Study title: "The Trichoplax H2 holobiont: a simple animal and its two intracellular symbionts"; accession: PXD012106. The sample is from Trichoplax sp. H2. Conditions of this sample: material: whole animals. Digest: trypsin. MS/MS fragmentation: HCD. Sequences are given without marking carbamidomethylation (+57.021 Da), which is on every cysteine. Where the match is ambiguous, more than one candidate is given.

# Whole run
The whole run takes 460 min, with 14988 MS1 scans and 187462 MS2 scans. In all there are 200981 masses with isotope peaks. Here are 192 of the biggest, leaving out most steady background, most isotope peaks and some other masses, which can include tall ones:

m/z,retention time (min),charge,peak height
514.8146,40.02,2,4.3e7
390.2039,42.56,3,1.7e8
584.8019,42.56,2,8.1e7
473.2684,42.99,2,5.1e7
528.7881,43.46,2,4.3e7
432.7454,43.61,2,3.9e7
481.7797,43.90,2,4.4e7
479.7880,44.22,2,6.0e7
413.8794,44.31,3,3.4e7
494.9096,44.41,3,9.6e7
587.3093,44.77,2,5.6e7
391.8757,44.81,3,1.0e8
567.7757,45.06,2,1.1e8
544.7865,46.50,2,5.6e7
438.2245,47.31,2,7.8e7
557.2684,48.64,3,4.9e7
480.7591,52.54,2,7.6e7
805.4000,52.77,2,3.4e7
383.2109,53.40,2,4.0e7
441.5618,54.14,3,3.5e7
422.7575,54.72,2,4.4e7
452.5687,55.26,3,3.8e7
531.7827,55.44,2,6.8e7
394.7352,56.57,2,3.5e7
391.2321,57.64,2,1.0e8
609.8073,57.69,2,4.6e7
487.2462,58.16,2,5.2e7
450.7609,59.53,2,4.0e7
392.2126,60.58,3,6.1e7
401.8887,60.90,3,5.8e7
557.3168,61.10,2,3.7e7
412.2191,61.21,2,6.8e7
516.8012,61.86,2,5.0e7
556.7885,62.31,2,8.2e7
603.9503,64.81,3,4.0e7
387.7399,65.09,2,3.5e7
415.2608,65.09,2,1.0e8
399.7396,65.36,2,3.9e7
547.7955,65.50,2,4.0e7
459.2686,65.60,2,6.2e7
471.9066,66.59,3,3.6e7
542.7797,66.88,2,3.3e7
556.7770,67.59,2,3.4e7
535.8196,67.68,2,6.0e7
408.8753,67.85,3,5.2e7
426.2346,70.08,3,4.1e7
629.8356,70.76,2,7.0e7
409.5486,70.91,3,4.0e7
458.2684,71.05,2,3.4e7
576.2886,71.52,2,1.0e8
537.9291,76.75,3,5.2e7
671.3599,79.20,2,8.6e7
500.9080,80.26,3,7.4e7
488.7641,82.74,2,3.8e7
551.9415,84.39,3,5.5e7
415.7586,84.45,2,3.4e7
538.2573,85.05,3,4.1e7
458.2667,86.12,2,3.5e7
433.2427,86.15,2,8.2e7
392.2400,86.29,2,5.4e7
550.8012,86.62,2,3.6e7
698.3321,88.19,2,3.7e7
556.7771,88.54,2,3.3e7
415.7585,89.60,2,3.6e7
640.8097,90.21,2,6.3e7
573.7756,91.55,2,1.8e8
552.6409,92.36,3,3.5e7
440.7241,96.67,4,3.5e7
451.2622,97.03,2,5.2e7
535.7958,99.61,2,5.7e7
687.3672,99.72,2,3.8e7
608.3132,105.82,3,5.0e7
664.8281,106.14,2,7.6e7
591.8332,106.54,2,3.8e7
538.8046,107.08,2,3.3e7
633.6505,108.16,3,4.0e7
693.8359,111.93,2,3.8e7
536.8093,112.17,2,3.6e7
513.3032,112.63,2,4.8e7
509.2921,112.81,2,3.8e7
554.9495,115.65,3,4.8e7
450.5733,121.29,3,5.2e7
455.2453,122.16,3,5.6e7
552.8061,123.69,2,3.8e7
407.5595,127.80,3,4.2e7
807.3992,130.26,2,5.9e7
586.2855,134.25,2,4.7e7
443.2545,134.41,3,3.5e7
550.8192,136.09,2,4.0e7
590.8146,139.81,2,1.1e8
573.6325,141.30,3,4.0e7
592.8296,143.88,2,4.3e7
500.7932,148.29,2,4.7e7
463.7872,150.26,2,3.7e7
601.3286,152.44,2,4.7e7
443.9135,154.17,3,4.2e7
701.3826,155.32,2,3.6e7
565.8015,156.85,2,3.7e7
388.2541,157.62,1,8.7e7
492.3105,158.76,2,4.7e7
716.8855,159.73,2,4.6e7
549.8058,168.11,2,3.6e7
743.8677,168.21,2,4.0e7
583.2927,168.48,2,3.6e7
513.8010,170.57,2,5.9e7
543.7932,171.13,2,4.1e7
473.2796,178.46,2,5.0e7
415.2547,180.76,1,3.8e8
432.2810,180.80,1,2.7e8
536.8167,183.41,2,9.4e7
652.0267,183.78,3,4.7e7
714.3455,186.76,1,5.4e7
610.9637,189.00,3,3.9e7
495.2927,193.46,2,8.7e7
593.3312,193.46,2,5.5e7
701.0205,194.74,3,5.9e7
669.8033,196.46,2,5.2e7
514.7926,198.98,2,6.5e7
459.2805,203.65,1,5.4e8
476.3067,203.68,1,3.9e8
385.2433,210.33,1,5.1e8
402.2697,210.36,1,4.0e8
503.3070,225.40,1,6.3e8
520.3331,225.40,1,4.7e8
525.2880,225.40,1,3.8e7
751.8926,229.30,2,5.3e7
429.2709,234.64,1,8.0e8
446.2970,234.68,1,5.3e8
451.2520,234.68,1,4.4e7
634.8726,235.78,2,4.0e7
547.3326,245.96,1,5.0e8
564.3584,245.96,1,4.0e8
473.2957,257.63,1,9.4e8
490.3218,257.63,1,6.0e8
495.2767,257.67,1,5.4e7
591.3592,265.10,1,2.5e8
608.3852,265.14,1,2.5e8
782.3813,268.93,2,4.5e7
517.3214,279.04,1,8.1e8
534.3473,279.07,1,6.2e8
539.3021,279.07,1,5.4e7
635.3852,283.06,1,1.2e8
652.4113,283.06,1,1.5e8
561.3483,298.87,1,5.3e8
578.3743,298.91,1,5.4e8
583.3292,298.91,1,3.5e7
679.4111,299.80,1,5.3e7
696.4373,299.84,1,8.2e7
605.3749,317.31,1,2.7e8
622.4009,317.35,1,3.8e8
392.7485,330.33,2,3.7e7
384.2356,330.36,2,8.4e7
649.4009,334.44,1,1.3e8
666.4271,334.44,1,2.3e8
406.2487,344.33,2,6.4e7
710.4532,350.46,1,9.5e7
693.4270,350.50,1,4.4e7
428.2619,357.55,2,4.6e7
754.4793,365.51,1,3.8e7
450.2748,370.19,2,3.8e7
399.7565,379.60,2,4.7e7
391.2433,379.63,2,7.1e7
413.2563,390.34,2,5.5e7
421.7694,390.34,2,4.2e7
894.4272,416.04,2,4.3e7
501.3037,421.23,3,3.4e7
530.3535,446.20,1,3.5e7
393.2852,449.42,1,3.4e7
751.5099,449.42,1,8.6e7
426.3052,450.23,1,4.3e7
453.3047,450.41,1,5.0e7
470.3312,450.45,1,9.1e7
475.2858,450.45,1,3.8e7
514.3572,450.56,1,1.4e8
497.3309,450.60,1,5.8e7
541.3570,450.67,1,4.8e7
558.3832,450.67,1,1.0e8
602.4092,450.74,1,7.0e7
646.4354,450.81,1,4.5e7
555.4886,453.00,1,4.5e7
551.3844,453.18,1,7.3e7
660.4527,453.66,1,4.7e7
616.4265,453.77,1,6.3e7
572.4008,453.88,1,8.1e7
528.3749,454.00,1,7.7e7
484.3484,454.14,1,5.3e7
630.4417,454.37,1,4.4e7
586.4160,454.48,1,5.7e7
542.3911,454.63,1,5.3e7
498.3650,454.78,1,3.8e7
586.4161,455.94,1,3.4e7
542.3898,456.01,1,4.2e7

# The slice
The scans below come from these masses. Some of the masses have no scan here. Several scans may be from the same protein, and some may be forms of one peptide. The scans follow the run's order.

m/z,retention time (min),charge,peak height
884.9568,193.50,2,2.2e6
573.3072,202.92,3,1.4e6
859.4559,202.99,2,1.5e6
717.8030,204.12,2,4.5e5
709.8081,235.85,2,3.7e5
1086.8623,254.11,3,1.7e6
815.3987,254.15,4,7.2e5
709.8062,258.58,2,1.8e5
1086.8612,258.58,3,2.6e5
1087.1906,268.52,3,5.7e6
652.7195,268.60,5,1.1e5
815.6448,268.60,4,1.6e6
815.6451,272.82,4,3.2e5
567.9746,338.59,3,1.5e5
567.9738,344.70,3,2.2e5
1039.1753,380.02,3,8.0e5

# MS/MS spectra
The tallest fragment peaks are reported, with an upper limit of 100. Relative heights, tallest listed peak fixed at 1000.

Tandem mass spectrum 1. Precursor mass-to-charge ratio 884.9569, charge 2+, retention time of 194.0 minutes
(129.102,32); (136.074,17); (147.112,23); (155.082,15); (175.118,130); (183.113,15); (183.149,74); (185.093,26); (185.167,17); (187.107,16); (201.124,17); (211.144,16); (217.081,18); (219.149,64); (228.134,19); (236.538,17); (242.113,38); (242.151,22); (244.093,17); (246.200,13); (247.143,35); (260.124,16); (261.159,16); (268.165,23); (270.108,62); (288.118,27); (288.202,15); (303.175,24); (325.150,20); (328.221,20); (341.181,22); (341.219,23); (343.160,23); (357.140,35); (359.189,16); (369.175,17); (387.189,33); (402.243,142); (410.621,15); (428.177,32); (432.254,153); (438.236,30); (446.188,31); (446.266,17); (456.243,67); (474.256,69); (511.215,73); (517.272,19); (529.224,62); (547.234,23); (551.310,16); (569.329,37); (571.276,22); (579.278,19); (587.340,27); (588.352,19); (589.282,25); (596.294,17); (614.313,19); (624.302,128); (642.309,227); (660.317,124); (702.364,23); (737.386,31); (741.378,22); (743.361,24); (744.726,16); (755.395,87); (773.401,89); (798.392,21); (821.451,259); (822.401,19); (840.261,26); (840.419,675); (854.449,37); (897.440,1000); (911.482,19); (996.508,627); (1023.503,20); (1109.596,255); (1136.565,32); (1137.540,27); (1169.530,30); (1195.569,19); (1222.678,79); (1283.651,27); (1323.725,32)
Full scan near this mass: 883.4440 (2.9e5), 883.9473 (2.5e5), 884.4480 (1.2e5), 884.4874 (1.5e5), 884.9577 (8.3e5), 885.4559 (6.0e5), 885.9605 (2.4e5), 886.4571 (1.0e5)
Fragment annotation: y1 = 175.118, y2 = 303.175, y3 = 402.243, y4 = 517.272, y6 = 743.361, y7 = 840.419, y8 = 897.440, y9 = 996.508, y10 = 1109.596, y11 = 1222.678, y12 = 1323.725, b3 = 288.118, b5 = 446.188, b6 = 547.234, b7 = 660.317, b8 = 773.401, y7-H2O = 822.401, b3-H2O = 270.108, b5-H2O = 428.177, b6-H2O = 529.224, b7-H2O = 642.309, b8-H2O = 755.395, b10-H2O = 911.482, a3 = 260.124, internal GP = 155.082, internal DT = 217.081, internal VQ = 228.134, internal TLI = 328.221, internal DVQ = 343.160
Candidate peptides: {"ADTGTTLIVGPPEDVQR": 0.99}
Protein: Peptidase A1 domain-containing protein (TRIADDRAFT_36922, B3RK44, Trichoplax adhaerens)

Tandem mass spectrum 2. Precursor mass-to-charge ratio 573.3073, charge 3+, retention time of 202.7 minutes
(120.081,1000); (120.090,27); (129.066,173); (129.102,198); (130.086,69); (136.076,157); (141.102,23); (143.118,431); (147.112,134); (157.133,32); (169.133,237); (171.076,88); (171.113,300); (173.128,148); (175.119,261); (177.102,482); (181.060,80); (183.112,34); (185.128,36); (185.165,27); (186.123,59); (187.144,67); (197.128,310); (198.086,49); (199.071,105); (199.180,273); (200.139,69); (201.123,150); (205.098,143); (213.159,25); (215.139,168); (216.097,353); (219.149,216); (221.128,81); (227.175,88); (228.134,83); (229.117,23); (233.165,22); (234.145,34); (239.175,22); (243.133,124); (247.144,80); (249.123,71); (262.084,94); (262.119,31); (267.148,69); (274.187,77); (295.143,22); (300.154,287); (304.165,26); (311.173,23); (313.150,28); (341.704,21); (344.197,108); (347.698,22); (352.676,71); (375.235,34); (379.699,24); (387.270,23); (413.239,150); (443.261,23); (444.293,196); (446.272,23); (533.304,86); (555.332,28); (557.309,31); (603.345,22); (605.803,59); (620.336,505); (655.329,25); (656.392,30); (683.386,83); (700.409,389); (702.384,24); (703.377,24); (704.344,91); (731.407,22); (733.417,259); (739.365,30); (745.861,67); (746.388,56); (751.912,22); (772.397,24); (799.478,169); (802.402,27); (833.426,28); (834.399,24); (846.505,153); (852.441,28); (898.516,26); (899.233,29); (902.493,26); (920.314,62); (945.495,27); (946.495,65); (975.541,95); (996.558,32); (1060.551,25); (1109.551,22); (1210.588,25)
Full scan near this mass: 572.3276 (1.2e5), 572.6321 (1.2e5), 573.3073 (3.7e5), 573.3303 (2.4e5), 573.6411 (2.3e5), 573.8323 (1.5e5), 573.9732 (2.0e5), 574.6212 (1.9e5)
Fragment annotation: y1 = 175.119, y2 = 274.187, y3 = 387.270, y4 = 444.293, y6 = 700.409, y7 = 799.478, y9 = 1060.551, y12^2 = 703.377, y13^2 = 751.912, b2 = 216.097, b3 = 313.150, b7 = 772.397, y5-NH3 = 555.332, y6-NH3 = 683.386, y9-CH4SO = 996.558, b2-H2O = 198.086, b2-NH3 = 199.071, b3-H2O = 295.143, internal NPV = 311.173, internal PVF = 344.197, internal PVFV = 443.261, internal PVFVN = 557.309, internal PVFVNM[+15.9949] = 704.344, imm. F = 120.081
Candidate peptides: {"TNPVFVNM[+15.9949]VQQGLVR": 0.99}
Protein: Peptidase A1 domain-containing protein (TRIADDRAFT_36922, B3RK44, Trichoplax adhaerens)
Another precursor seems to contribute: GIELISSAISR, 2+, precursor 573.33. Ions: b2 = 171.113, b3 = 300.154, y3 = 375.235, b4 = 413.239, y4 = 446.272, y5 = 533.304, y6 = 620.336, y7 = 733.417, y8 = 846.505, y9 = 975.541

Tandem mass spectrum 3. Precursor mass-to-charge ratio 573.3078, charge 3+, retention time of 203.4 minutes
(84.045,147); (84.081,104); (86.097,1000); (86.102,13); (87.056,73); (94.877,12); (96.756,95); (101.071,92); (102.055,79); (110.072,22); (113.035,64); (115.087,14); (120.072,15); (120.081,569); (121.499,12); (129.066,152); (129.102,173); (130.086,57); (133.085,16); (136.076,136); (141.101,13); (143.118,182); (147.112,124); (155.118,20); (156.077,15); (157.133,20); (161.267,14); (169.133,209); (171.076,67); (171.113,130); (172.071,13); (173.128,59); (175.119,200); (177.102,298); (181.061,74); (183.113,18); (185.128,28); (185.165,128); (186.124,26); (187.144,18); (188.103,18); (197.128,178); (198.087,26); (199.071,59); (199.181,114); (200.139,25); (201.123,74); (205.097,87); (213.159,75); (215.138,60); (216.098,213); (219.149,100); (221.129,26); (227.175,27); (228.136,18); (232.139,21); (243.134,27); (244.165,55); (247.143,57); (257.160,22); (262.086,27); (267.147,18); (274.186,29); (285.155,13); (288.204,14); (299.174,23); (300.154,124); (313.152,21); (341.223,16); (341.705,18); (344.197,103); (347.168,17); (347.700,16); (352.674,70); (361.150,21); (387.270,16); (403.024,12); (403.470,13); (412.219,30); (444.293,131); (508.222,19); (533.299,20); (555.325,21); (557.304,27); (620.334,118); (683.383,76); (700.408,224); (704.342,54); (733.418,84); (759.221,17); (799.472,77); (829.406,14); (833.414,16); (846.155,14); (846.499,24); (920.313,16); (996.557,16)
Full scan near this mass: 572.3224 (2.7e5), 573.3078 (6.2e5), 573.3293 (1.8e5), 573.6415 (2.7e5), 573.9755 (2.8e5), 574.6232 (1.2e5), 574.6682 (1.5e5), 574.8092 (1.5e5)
The same precursor as scan 2. The peaks in common include that scan's b2, b3, y1, y2, y3, y4, y6 and y7.
Fragment annotation: y1 = 175.119, y2 = 274.186, y3 = 387.270, y4 = 444.293, y6 = 700.408, y7 = 799.472, b2 = 216.098, b3 = 313.152, b4 = 412.219, y2-NH3 = 257.160, y5-NH3 = 555.325, y6-NH3 = 683.383, y9-CH4SO = 996.557, b2-H2O = 198.087, b2-NH3 = 199.071, a2 = 188.103, a3 = 285.155, internal PVF = 344.197, internal FVNM[+15.9949] = 508.222, internal PVFVN = 557.304, internal PVFVNM[+15.9949] = 704.342, imm. Q-NH3 = 84.045, imm. L/I = 86.097, imm. N = 87.056, imm. Q = 101.071, imm. F = 120.081
Candidate peptides: {"TNPVFVNM[+15.9949]VQQGLVR": 0.99}
Protein: Peptidase A1 domain-containing protein (TRIADDRAFT_36922, B3RK44, Trichoplax adhaerens)

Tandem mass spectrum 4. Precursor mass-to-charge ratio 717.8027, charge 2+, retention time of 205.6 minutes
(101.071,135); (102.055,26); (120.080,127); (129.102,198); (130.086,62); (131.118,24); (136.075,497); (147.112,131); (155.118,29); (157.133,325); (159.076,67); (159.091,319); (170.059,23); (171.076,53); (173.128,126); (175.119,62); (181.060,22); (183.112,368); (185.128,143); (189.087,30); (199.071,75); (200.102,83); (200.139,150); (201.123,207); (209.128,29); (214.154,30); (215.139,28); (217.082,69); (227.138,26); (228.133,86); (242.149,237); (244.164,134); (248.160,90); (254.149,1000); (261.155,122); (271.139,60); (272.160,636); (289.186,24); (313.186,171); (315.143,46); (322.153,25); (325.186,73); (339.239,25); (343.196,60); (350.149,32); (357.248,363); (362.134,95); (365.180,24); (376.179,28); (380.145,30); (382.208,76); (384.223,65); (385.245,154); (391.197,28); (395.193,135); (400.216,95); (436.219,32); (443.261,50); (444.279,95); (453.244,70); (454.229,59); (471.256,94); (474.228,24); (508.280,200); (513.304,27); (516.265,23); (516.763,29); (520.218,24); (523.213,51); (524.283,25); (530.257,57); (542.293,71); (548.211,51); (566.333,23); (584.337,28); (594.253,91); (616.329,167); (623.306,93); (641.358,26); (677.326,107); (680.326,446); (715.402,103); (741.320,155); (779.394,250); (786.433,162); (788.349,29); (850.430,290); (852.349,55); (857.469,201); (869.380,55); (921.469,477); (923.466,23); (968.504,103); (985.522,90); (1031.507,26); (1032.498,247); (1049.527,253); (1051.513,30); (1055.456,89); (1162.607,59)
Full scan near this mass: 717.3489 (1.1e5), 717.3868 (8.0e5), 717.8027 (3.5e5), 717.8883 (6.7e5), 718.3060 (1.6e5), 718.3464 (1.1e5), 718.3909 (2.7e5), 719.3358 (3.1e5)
Fragment annotation: y1 = 147.112, y3 = 261.155, y4 = 376.179, y5 = 523.213, y6 = 594.253, y7 = 741.320, y8 = 869.380, y9 = 1055.456, b2 = 217.082, b3 = 380.145, y1-H2O = 129.102, y1-NH3 = 130.086, y6-CH4SO = 530.257, y7-CH4SO = 677.326, y8-NH3 = 852.349, b2-H2O = 199.071, b3-H2O = 362.134, b4-H2O = 548.211, a1 = 102.055, a2 = 189.087, imm. Q = 101.071, imm. F = 120.080, imm. Y = 136.075, imm. W = 159.091
Candidate peptides: {"ESYWQFAM[+15.9949]DGGK": 0.99}
Protein: Peptidase A1 domain-containing protein (TRIADDRAFT_36922, B3RK44, Trichoplax adhaerens)
Another precursor seems to contribute: ISAIQAAVGDLM[+15.9949]TK, 2+, precursor 717.39. Ions: b2 = 201.123, y2 = 248.160, b3 = 272.160, b4 = 385.245, y3 = 395.193, y4 = 508.280, b5 = 513.304, b6 = 584.337, y5 = 623.306, y6 = 680.326, y7 = 779.394, y8 = 850.430, y9 = 921.469, y10 = 1049.527, y11 = 1162.607

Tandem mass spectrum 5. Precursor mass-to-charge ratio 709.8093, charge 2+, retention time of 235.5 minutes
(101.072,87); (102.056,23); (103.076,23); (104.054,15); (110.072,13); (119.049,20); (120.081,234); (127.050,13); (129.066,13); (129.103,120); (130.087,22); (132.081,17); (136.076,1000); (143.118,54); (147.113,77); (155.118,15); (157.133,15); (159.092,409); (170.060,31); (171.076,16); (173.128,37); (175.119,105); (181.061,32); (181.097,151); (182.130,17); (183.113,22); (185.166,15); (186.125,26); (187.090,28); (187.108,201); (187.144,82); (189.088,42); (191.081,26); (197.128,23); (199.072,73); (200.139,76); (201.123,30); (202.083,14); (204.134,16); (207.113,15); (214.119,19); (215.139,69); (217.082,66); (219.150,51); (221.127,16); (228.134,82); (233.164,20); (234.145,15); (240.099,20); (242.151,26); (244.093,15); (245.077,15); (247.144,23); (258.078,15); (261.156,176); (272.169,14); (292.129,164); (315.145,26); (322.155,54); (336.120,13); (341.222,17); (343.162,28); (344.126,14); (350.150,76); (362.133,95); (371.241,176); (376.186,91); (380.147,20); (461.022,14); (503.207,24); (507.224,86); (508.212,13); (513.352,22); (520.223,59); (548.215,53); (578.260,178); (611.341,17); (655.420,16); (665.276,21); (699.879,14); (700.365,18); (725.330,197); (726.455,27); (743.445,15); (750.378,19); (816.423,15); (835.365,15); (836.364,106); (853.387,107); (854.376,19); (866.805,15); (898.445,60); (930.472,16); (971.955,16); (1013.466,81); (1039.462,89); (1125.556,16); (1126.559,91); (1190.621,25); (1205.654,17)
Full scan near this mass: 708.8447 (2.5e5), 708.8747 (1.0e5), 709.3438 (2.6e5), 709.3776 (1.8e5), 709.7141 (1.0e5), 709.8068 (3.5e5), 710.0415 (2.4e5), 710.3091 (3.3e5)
Against scan 4, this peptide measures about 15.99 Da lighter. The peaks in common include that scan's b2, b3, y1, y3 and y4. Shifted by that mass: that scan's y5 to 507.224, y6 to 578.260, y7 to 725.330, y8 to 853.387, y9 to 1039.462.
Fragment annotation: y1 = 147.113, y2 = 204.134, y3 = 261.156, y4 = 376.186, y5 = 507.224, y6 = 578.260, y7 = 725.330, y8 = 853.387, y9 = 1039.462, b2 = 217.082, b3 = 380.147, y1-H2O = 129.103, y1-NH3 = 130.087, y2-H2O = 186.125, y2-NH3 = 187.108, y8-NH3 = 836.364, b2-H2O = 199.072, b3-H2O = 362.133, b4-H2O = 548.215, a1 = 102.056, a2 = 189.088, internal WQ = 315.145, internal YW-CO = 322.155, internal YW = 350.150, imm. Q = 101.072, imm. M = 104.054, imm. F = 120.081, imm. Y = 136.076, imm. W = 159.092
Candidate peptides: {"ESYWQFAMDGGK": 0.99}
Protein: Peptidase A1 domain-containing protein (TRIADDRAFT_36922, B3RK44, Trichoplax adhaerens)

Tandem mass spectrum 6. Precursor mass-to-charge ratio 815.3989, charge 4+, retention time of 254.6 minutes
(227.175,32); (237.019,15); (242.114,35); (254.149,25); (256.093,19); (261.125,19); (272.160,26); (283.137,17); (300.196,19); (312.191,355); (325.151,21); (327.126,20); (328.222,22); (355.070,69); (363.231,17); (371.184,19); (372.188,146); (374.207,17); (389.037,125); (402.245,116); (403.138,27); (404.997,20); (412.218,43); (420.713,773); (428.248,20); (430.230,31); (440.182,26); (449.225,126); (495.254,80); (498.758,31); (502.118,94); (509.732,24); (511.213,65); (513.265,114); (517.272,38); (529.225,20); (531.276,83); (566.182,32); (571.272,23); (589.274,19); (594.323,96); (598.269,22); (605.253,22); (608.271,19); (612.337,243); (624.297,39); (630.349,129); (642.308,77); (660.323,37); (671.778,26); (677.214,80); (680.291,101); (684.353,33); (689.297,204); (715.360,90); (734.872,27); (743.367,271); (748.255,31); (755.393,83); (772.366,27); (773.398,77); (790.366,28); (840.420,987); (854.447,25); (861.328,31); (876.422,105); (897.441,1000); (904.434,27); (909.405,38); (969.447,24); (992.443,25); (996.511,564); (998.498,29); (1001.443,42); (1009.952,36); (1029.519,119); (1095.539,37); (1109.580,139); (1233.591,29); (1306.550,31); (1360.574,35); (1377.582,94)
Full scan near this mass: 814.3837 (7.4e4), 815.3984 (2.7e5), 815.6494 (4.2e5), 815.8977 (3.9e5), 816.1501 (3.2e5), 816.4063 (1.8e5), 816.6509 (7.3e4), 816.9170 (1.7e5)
Relative to scan 1, this peptide measures about 1489.67 Da heavier. The peaks in common include scan 1's y3, y4, y6, y7, y8 and y9.
Fragment annotation: y3 = 402.245, y4 = 517.272, y6 = 743.367, y6^2 = 372.188, y7 = 840.420, y7^2 = 420.713, y8 = 897.441, y8^2 = 449.225, y9 = 996.511, y9^2 = 498.758, b3 = 272.160, b5 = 430.230, b6 = 531.276, b7 = 630.349, b13 = 1306.550, b14 = 1377.582, b3-H2O = 254.149, b5-H2O = 412.218, b6-H2O = 513.265, b7-H2O = 612.337, b8-H2O = 772.366, b11-NH3 = 1001.443, internal LI = 227.175, internal TLI = 328.222, internal GGCQ = 403.138
Candidate peptides: {"VATGTTVCNGGCQAIADTGTTLIVGPPEDVQR": 0.90}
Protein: Peptidase A1 domain-containing protein (TRIADDRAFT_36922, B3RK44, Trichoplax adhaerens)

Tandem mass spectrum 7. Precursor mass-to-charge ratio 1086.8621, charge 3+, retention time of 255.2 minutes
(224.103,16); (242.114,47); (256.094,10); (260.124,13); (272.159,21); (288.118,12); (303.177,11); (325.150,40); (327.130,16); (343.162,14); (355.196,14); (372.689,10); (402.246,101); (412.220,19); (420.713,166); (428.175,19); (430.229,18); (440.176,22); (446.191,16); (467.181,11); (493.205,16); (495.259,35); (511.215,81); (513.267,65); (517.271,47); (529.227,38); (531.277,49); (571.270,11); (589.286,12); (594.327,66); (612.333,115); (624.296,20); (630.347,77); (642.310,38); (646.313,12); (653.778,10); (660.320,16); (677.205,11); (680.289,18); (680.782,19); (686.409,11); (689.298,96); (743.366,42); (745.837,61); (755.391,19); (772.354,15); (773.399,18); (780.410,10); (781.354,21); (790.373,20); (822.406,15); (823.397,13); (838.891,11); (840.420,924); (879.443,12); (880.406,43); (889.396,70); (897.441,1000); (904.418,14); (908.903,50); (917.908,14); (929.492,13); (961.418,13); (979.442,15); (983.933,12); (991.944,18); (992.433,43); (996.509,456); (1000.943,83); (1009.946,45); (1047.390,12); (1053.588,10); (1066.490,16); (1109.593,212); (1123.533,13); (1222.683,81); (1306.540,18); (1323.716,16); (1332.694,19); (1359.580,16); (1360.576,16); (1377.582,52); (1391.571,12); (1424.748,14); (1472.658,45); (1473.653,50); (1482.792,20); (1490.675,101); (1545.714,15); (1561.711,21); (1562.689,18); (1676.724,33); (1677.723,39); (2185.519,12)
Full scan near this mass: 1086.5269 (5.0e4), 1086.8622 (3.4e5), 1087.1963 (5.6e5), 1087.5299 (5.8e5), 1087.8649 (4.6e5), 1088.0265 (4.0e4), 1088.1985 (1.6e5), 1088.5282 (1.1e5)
Same neutral mass as scan 6, in a different charge state. Recurring here: scan 6's b14, y3, y4, y6, y7, y7^2, y8 and y9.
Fragment annotation: y2 = 303.177, y3 = 402.246, y4 = 517.271, y5 = 646.313, y6 = 743.366, y7 = 840.420, y7^2 = 420.713, y8 = 897.441, y9 = 996.509, y10 = 1109.593, y11 = 1222.683, y12 = 1323.716, b3 = 272.159, b5 = 430.229, b6 = 531.277, b7 = 630.347, b8 = 790.373, b9 = 904.418, b13 = 1306.540, b14 = 1377.582, b15 = 1490.675, b16 = 1561.711, b17 = 1676.724, y7-H2O = 822.406, y7-NH3 = 823.397, y8-NH3 = 880.406, b5-H2O = 412.220, b6-H2O = 513.267, b7-H2O = 612.333, b14-H2O = 1359.580, b15-H2O = 1472.658, b15-NH3 = 1473.653, internal TGT-H2O = 242.114, internal TGT = 260.124, internal ADT = 288.118, internal DVQ = 343.162, b14-H2O M+1 = 1360.576, b17 M+1 = 1677.723
Candidate peptides: {"VATGTTVCNGGCQAIADTGTTLIVGPPEDVQR": 0.99}
Protein: Peptidase A1 domain-containing protein (TRIADDRAFT_36922, B3RK44, Trichoplax adhaerens)

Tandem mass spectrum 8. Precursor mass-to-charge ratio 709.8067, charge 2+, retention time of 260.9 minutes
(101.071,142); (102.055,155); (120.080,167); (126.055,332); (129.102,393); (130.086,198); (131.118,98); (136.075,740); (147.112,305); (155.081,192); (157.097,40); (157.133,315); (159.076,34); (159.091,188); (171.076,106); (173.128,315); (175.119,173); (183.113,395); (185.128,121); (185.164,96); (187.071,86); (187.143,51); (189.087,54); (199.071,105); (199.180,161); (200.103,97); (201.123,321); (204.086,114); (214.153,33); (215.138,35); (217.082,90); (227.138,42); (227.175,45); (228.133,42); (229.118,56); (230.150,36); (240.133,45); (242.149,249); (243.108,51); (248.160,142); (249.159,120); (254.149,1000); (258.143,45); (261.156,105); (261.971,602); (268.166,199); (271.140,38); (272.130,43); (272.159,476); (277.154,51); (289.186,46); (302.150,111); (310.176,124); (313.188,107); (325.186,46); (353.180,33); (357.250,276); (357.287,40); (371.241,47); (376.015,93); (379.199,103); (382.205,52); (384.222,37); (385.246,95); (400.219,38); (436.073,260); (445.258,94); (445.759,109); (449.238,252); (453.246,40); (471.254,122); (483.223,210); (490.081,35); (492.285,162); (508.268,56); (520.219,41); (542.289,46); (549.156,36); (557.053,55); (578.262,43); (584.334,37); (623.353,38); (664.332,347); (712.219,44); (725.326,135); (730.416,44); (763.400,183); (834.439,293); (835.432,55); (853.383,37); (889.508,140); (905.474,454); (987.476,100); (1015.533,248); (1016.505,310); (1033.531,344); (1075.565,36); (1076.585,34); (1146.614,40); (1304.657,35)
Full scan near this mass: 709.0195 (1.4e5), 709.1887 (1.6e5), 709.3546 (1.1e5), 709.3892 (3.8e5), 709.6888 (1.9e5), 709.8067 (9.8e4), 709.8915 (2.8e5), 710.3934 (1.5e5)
The same precursor as scan 5, but 25 min later. Shared peaks include scan 5's b2, y1, y3, y6, y7 and y8.
Fragment annotation: y1 = 147.112, y3 = 261.156, y6 = 578.262, y7 = 725.326, y8 = 853.383, b2 = 217.082, y1-H2O = 129.102, y1-NH3 = 130.086, b2-H2O = 199.071, a1 = 102.055, a2 = 189.087, imm. Q = 101.071, imm. F = 120.080, imm. Y = 136.075, imm. W = 159.091
Candidate peptides: {"ESYWQFAMDGGK": 0.99}
Protein: Peptidase A1 domain-containing protein (TRIADDRAFT_36922, B3RK44, Trichoplax adhaerens)
Another precursor seems to contribute: ISAIQAAVGDLMTK, 2+, precursor 709.39. Ions: b2 = 201.123, y2 = 248.160, b3 = 272.159, y3 = 379.199, b4 = 385.246, y4 = 492.285, y6 = 664.332, y7 = 763.400, y8 = 834.439, y9 = 905.474, y10 = 1033.531, y11 = 1146.614

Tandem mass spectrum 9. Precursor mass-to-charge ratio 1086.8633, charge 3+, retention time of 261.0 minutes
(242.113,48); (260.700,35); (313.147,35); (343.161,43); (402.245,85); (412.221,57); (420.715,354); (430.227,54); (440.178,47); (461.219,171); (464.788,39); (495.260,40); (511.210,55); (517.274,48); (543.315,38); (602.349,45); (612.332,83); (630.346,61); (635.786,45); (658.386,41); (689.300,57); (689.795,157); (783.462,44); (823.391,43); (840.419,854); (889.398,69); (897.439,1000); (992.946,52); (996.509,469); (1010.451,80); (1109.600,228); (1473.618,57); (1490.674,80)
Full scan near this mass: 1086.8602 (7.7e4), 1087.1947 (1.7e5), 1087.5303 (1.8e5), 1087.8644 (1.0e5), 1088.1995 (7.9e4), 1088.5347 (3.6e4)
The same neutral mass as scan 6, in a different charge state, but 6 min later. Shared peaks include that scan's b5, b7, y3, y4, y7, y7^2, y8 and y9.
Fragment annotation: y3 = 402.245, y4 = 517.274, y7 = 840.419, y7^2 = 420.715, y8 = 897.439, y9 = 996.509, y10 = 1109.600, b5 = 430.227, b7 = 630.346, b15 = 1490.674, y7-NH3 = 823.391, b5-H2O = 412.221, b7-H2O = 612.332, a7 = 602.349, internal DVQ = 343.161
Candidate peptides: {"VATGTTVCNGGCQAIADTGTTLIVGPPEDVQR": 0.90}
Protein: Peptidase A1 domain-containing protein (TRIADDRAFT_36922, B3RK44, Trichoplax adhaerens)

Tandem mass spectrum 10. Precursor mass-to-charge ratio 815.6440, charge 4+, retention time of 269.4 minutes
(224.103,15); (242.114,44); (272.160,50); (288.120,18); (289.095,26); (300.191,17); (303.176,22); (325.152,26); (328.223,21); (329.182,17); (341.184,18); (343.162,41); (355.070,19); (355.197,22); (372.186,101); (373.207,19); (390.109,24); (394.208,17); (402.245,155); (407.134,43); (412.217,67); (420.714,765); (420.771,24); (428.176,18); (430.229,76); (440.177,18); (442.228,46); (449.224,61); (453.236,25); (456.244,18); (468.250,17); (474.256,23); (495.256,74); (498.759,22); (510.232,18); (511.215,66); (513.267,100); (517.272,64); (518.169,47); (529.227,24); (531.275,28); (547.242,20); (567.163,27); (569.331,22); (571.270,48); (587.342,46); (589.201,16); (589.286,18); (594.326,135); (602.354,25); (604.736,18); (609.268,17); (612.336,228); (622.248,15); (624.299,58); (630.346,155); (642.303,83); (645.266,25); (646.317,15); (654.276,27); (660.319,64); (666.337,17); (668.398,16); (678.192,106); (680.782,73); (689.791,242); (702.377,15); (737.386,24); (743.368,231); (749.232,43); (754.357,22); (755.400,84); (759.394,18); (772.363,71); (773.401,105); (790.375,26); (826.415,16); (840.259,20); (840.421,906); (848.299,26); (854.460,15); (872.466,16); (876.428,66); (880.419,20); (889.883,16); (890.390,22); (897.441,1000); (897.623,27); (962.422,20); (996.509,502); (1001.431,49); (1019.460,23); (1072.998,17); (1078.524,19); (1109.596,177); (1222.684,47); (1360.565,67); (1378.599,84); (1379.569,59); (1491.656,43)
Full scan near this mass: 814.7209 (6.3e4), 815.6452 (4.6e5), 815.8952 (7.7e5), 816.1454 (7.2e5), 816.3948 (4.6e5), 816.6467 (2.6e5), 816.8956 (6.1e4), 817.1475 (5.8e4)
Relative to scan 9, the neutral mass is about 0.98 Da heavier. The peaks in common include that scan's b7, y3, y4, y7, y7^2, y8, y9 and y10. Shifted by that mass: scan 9's b15 to 1491.656.
Fragment annotation: y2 = 303.176, y3 = 402.245, y4 = 517.272, y5 = 646.317, y6 = 743.368, y6^2 = 372.186, y7 = 840.421, y7^2 = 420.714, y8 = 897.441, y8^2 = 449.224, y9 = 996.509, y9^2 = 498.759, y10 = 1109.596, y11 = 1222.684, b3 = 272.160, b4 = 329.182, b5 = 430.229, b6 = 531.275, b7 = 630.346, b8 = 790.375, b10 = 962.422, b15 = 1491.656, y8-NH3 = 880.419, b5-H2O = 412.217, b6-H2O = 513.267, b7-H2O = 612.336, b8-H2O = 772.363, b11-H2O = 1001.431, b14-H2O = 1360.565, a7 = 602.354, internal ADT = 288.120, internal CQ = 289.095, internal TLI = 328.223, internal DVQ = 343.162, internal GTTL = 373.207, internal CN[+0.9840]GG = 390.109
Candidate peptides: {"VATGTTVCN[+0.9840]GGCQAIADTGTTLIVGPPEDVQR": 0.95}
Protein: Peptidase A1 domain-containing protein (TRIADDRAFT_36922, B3RK44, Trichoplax adhaerens)

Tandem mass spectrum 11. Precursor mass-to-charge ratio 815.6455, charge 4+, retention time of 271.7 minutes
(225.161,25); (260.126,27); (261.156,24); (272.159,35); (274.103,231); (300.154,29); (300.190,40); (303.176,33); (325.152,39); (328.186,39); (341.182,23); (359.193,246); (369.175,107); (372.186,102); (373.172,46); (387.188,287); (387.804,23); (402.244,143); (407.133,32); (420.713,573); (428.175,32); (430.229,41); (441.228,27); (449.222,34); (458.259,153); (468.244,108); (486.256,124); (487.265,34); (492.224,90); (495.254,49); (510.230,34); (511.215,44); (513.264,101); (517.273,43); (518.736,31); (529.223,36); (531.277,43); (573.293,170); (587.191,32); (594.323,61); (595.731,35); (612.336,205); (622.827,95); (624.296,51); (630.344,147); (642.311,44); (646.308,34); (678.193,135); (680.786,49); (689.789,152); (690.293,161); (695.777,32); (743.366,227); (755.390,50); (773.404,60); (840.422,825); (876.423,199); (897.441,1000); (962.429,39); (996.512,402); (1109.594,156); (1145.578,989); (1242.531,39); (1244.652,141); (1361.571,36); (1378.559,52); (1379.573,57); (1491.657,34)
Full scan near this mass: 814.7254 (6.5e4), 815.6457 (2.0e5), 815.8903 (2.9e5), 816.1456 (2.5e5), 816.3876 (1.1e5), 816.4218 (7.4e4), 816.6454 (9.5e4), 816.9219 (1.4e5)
Same precursor as scan 10, but 2 min later. Recurring here: that scan's y6, y6^2, y7, y7^2, y8, y8^2, y9 and y10.
Fragment annotation: y2 = 303.176, y3 = 402.244, y4 = 517.273, y5 = 646.308, y6 = 743.366, y6^2 = 372.186, y7 = 840.422, y7^2 = 420.713, y8 = 897.441, y8^2 = 449.222, y9 = 996.512, y10 = 1109.594, b3 = 272.159, b5 = 430.229, b6 = 531.277, b7 = 630.344, b10 = 962.429, b14 = 1378.559, b15 = 1491.657, b6-H2O = 513.264, b7-H2O = 612.336, internal TGT = 260.126, internal DTG = 274.103, internal IAD = 300.154, internal GTTV = 359.193, b14 M+1 = 1379.573
Candidate peptides: {"VATGTTVCN[+0.9840]GGCQAIADTGTTLIVGPPEDVQR": 0.95}
Protein: Peptidase A1 domain-containing protein (TRIADDRAFT_36922, B3RK44, Trichoplax adhaerens)

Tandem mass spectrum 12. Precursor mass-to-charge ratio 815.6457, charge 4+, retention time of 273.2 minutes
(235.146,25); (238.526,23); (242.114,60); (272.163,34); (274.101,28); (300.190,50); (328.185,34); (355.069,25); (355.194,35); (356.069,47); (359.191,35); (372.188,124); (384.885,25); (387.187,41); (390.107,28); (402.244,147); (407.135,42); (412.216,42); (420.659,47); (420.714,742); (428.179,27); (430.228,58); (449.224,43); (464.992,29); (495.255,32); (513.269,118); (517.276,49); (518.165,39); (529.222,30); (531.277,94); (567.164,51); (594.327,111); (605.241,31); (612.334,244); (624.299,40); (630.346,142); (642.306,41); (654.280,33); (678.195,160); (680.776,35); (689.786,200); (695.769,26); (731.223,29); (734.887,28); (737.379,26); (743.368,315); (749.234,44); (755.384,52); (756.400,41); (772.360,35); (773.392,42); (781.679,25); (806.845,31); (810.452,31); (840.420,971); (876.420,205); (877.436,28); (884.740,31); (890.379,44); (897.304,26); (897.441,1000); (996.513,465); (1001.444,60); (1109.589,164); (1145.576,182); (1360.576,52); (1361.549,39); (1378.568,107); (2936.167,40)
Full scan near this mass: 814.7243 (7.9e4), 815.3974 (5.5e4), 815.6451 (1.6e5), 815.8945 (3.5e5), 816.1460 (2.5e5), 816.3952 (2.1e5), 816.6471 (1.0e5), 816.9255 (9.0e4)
Same precursor as scan 11, but 2 min later. The peaks in common include scan 11's y6, y6^2, y7, y7^2, y8, y8^2, y9 and y10.
Fragment annotation: y3 = 402.244, y4 = 517.276, y6 = 743.368, y6^2 = 372.188, y7 = 840.420, y7^2 = 420.714, y8 = 897.441, y8^2 = 449.224, y9 = 996.513, y10 = 1109.589, b3 = 272.163, b5 = 430.228, b6 = 531.277, b7 = 630.346, b14 = 1378.568, b5-H2O = 412.216, b6-H2O = 513.269, b7-H2O = 612.334, b8-H2O = 772.360, b11-H2O = 1001.444, b14-NH3 = 1361.549, internal DTG = 274.101, internal GTTV = 359.191, internal CN[+0.9840]GG = 390.107
Candidate peptides: {"VATGTTVCN[+0.9840]GGCQAIADTGTTLIVGPPEDVQR": 0.85, "other": 0.15}
Protein: Peptidase A1 domain-containing protein (TRIADDRAFT_36922, B3RK44, Trichoplax adhaerens)

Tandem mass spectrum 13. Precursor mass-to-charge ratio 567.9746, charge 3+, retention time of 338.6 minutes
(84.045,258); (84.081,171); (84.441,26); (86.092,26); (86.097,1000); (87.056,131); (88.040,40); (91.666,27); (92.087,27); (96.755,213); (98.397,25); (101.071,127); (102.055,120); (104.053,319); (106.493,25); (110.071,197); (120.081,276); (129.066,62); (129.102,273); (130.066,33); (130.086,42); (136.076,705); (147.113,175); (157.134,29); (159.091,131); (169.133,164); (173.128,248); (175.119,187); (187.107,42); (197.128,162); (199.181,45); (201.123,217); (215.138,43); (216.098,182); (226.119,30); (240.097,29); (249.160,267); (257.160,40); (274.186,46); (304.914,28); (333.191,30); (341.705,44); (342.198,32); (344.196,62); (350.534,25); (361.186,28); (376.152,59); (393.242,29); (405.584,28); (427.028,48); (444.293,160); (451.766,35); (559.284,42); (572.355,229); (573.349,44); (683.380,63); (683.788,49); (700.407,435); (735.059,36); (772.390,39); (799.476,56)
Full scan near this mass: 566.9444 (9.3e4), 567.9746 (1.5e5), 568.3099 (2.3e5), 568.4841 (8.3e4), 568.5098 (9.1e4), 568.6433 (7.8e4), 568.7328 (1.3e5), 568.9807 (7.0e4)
Relative to scan 2, the neutral mass is about 16.00 Da lighter. Recurring here: that scan's b2, b7, y1, y2, y4, y6 and y7.
Fragment annotation: y1 = 175.119, y2 = 274.186, y4 = 444.293, y5 = 572.355, y6 = 700.407, y7 = 799.476, b2 = 216.098, b5 = 559.284, b7 = 772.390, y2-NH3 = 257.160, y6-NH3 = 683.380, y6-NH3^2 = 342.198, internal PV-CO = 169.133, internal PV = 197.128, internal PVF = 344.196, internal FVN = 361.186, imm. Q-NH3 = 84.045, imm. L/I = 86.097, imm. N = 87.056, imm. Q = 101.071, imm. M = 104.053, imm. F = 120.081
Candidate peptides: {"TNPVFVNMVQQGLVR": 0.99}
Protein: Peptidase A1 domain-containing protein (TRIADDRAFT_36922, B3RK44, Trichoplax adhaerens)

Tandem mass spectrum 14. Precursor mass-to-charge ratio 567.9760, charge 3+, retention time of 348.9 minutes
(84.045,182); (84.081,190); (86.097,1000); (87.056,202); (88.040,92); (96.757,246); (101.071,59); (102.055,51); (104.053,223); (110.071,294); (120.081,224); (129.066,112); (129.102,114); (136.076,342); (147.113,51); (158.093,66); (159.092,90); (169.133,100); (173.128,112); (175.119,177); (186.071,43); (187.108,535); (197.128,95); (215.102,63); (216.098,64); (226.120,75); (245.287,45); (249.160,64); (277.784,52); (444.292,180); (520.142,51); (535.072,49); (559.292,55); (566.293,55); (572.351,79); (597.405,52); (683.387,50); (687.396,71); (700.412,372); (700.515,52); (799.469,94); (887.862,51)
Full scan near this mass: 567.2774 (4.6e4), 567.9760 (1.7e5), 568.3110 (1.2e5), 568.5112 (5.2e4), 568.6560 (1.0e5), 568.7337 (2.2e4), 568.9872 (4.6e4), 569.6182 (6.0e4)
The same precursor as scan 13, but 10 min later. Recurring here: that scan's b2, b5, y1, y4, y5 and y6.
Fragment annotation: y1 = 175.119, y4 = 444.292, y5 = 572.351, y6 = 700.412, b2 = 216.098, b5 = 559.292, y1-NH3 = 158.093, y6-NH3 = 683.387, internal PV-CO = 169.133, internal PV = 197.128, imm. Q-NH3 = 84.045, imm. L/I = 86.097, imm. N = 87.056, imm. Q = 101.071, imm. M = 104.053, imm. F = 120.081
Candidate peptides: {"TNPVFVNMVQQGLVR": 0.99}
Protein: Peptidase A1 domain-containing protein (TRIADDRAFT_36922, B3RK44, Trichoplax adhaerens)

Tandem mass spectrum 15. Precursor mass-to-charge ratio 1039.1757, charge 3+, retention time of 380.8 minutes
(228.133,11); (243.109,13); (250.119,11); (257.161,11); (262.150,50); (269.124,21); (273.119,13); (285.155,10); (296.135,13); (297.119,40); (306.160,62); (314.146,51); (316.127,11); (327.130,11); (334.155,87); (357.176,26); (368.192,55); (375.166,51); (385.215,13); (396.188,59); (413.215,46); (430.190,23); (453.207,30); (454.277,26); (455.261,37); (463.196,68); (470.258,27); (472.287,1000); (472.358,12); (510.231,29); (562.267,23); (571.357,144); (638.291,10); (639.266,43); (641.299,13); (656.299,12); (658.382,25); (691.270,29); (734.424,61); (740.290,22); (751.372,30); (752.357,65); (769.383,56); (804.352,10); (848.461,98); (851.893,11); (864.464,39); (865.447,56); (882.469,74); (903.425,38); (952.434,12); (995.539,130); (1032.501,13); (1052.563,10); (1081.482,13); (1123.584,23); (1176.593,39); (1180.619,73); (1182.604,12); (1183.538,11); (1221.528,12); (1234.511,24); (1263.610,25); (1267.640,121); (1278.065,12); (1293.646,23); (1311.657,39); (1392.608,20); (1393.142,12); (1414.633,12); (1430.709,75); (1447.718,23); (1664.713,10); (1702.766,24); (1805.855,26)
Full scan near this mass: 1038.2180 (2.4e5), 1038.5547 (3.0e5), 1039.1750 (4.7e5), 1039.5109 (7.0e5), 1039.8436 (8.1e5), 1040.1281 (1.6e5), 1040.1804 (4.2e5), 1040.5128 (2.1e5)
Fragment annotation: y2 = 262.150, y4 = 472.287, y5 = 571.357, y6 = 734.424, y7 = 848.461, y9 = 1123.584, y10 = 1180.619, y11 = 1267.640, y12 = 1430.709, b3 = 243.109, b4 = 314.146, b5 = 413.215, b8 = 656.299, b9 = 769.383, b10 = 882.469, b11 = 995.539, b12 = 1052.563, b15 = 1311.657, y4-H2O = 454.277, y4-NH3 = 455.261, y4-NH3^2 = 228.133, b4-H2O = 296.135, b4-NH3 = 297.119, b5-NH3 = 396.188, b6-NH3 = 453.207, b7-NH3 = 510.231, b8-H2O = 638.291, b8-NH3 = 639.266, b9-H2O = 751.372, b9-NH3 = 752.357, b10-H2O = 864.464, b10-NH3 = 865.447, b15-H2O = 1293.646, internal SGQ = 273.119, internal GGAV = 285.155, internal DPN = 327.130, internal GGEL = 357.176, internal PNY = 375.166
Candidate peptides: {"QGGAVGGELILGGSDPNYYSGQFNYVPLSR": 0.99}
Protein: Peptidase A1 domain-containing protein (TRIADDRAFT_36922, B3RK44, Trichoplax adhaerens)

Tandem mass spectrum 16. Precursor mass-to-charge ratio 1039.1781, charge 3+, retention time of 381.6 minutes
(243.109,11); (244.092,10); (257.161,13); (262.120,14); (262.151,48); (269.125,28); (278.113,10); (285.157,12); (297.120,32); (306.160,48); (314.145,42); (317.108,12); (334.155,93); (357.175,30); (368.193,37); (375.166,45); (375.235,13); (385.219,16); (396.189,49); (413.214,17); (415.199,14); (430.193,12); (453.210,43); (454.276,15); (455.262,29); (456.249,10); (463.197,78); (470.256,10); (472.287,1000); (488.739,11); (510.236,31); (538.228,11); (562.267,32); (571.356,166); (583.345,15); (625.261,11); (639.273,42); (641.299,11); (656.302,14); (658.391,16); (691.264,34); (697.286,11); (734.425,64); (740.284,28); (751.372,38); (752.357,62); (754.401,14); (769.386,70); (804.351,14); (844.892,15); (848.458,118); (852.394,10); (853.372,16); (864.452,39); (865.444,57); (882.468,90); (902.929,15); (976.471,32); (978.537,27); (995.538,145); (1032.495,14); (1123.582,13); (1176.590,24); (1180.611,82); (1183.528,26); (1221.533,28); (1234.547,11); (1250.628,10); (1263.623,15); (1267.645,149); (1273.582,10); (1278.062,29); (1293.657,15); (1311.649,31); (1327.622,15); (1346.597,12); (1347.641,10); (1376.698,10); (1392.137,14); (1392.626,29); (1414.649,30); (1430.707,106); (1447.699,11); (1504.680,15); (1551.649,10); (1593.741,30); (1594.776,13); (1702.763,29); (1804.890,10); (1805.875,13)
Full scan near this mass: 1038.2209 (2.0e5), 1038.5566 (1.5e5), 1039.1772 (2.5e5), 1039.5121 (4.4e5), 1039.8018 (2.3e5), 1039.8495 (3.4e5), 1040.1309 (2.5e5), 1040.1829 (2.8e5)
Same precursor as scan 15. The peaks in common include that scan's y4, y5, y6, y7, y9, y10, y11 and y12.
Fragment annotation: y2 = 262.151, y3 = 375.235, y4 = 472.287, y5 = 571.356, y6 = 734.425, y7 = 848.458, y9 = 1123.582, y10 = 1180.611, y11 = 1267.645, y12 = 1430.707, y15^2 = 902.929, b3 = 243.109, b4 = 314.145, b5 = 413.214, b8 = 656.302, b9 = 769.386, b10 = 882.468, b11 = 995.538, b15 = 1311.649, y4-H2O = 454.276, y4-NH3 = 455.262, y11-NH3 = 1250.628, b4-NH3 = 297.120, b5-NH3 = 396.189, b6-NH3 = 453.210, b7-NH3 = 510.236, b8-NH3 = 639.273, b9-H2O = 751.372, b9-NH3 = 752.357, b10-H2O = 864.452, b10-NH3 = 865.444, b11-NH3 = 978.537, b15-H2O = 1293.657, a5 = 385.219, internal GGE = 244.092, internal FN = 262.120, internal NY = 278.113, internal GGAV = 285.157, internal GGSD = 317.108, internal GGEL = 357.175, internal PNY = 375.166, internal PNYY = 538.228, internal PNYYS = 625.261
Candidate peptides: {"QGGAVGGELILGGSDPNYYSGQFNYVPLSR": 0.99}
Protein: Peptidase A1 domain-containing protein (TRIADDRAFT_36922, B3RK44, Trichoplax adhaerens)

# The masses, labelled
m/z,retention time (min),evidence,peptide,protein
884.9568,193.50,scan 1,ADTGTTLIVGPPEDVQR,Peptidase A1 domain-containing protein (B3RK44)
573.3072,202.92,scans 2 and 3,TNPVFVNM[+15.9949]VQQGLVR,Peptidase A1 domain-containing protein (B3RK44)
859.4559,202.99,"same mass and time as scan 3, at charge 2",TNPVFVNM[+15.9949]VQQGLVR,Peptidase A1 domain-containing protein (B3RK44)
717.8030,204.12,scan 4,ESYWQFAM[+15.9949]DGGK,Peptidase A1 domain-containing protein (B3RK44)
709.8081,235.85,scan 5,ESYWQFAMDGGK,Peptidase A1 domain-containing protein (B3RK44)
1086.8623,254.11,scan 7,VATGTTVCNGGCQAIADTGTTLIVGPPEDVQR,Peptidase A1 domain-containing protein (B3RK44)
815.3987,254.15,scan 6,VATGTTVCNGGCQAIADTGTTLIVGPPEDVQR,Peptidase A1 domain-containing protein (B3RK44)
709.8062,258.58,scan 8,ESYWQFAMDGGK,Peptidase A1 domain-containing protein (B3RK44)
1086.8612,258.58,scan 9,VATGTTVCNGGCQAIADTGTTLIVGPPEDVQR,Peptidase A1 domain-containing protein (B3RK44)
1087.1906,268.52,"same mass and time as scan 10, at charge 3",VATGTTVCN[+0.9840]GGCQAIADTGTTLIVGPPEDVQR,Peptidase A1 domain-containing protein (B3RK44)
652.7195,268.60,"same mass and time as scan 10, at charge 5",VATGTTVCN[+0.9840]GGCQAIADTGTTLIVGPPEDVQR,Peptidase A1 domain-containing protein (B3RK44)
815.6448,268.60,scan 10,VATGTTVCN[+0.9840]GGCQAIADTGTTLIVGPPEDVQR,Peptidase A1 domain-containing protein (B3RK44)
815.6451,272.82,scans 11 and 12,VATGTTVCN[+0.9840]GGCQAIADTGTTLIVGPPEDVQR,Peptidase A1 domain-containing protein (B3RK44)
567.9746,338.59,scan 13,TNPVFVNMVQQGLVR,Peptidase A1 domain-containing protein (B3RK44)
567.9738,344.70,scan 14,TNPVFVNMVQQGLVR,Peptidase A1 domain-containing protein (B3RK44)
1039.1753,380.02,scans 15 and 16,QGGAVGGELILGGSDPNYYSGQFNYVPLSR,Peptidase A1 domain-containing protein (B3RK44)

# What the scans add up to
- Scans 1, 2, 3, 4, 5, 6, 7, 8, 9, 10, 11, 12, 13, 14, 15 and 16: 5 peptides of Peptidase A1 domain-containing protein (TRIADDRAFT_36922, B3RK44, Trichoplax adhaerens). These scans cover residues 187-201 and 213-286 of its 383 residues.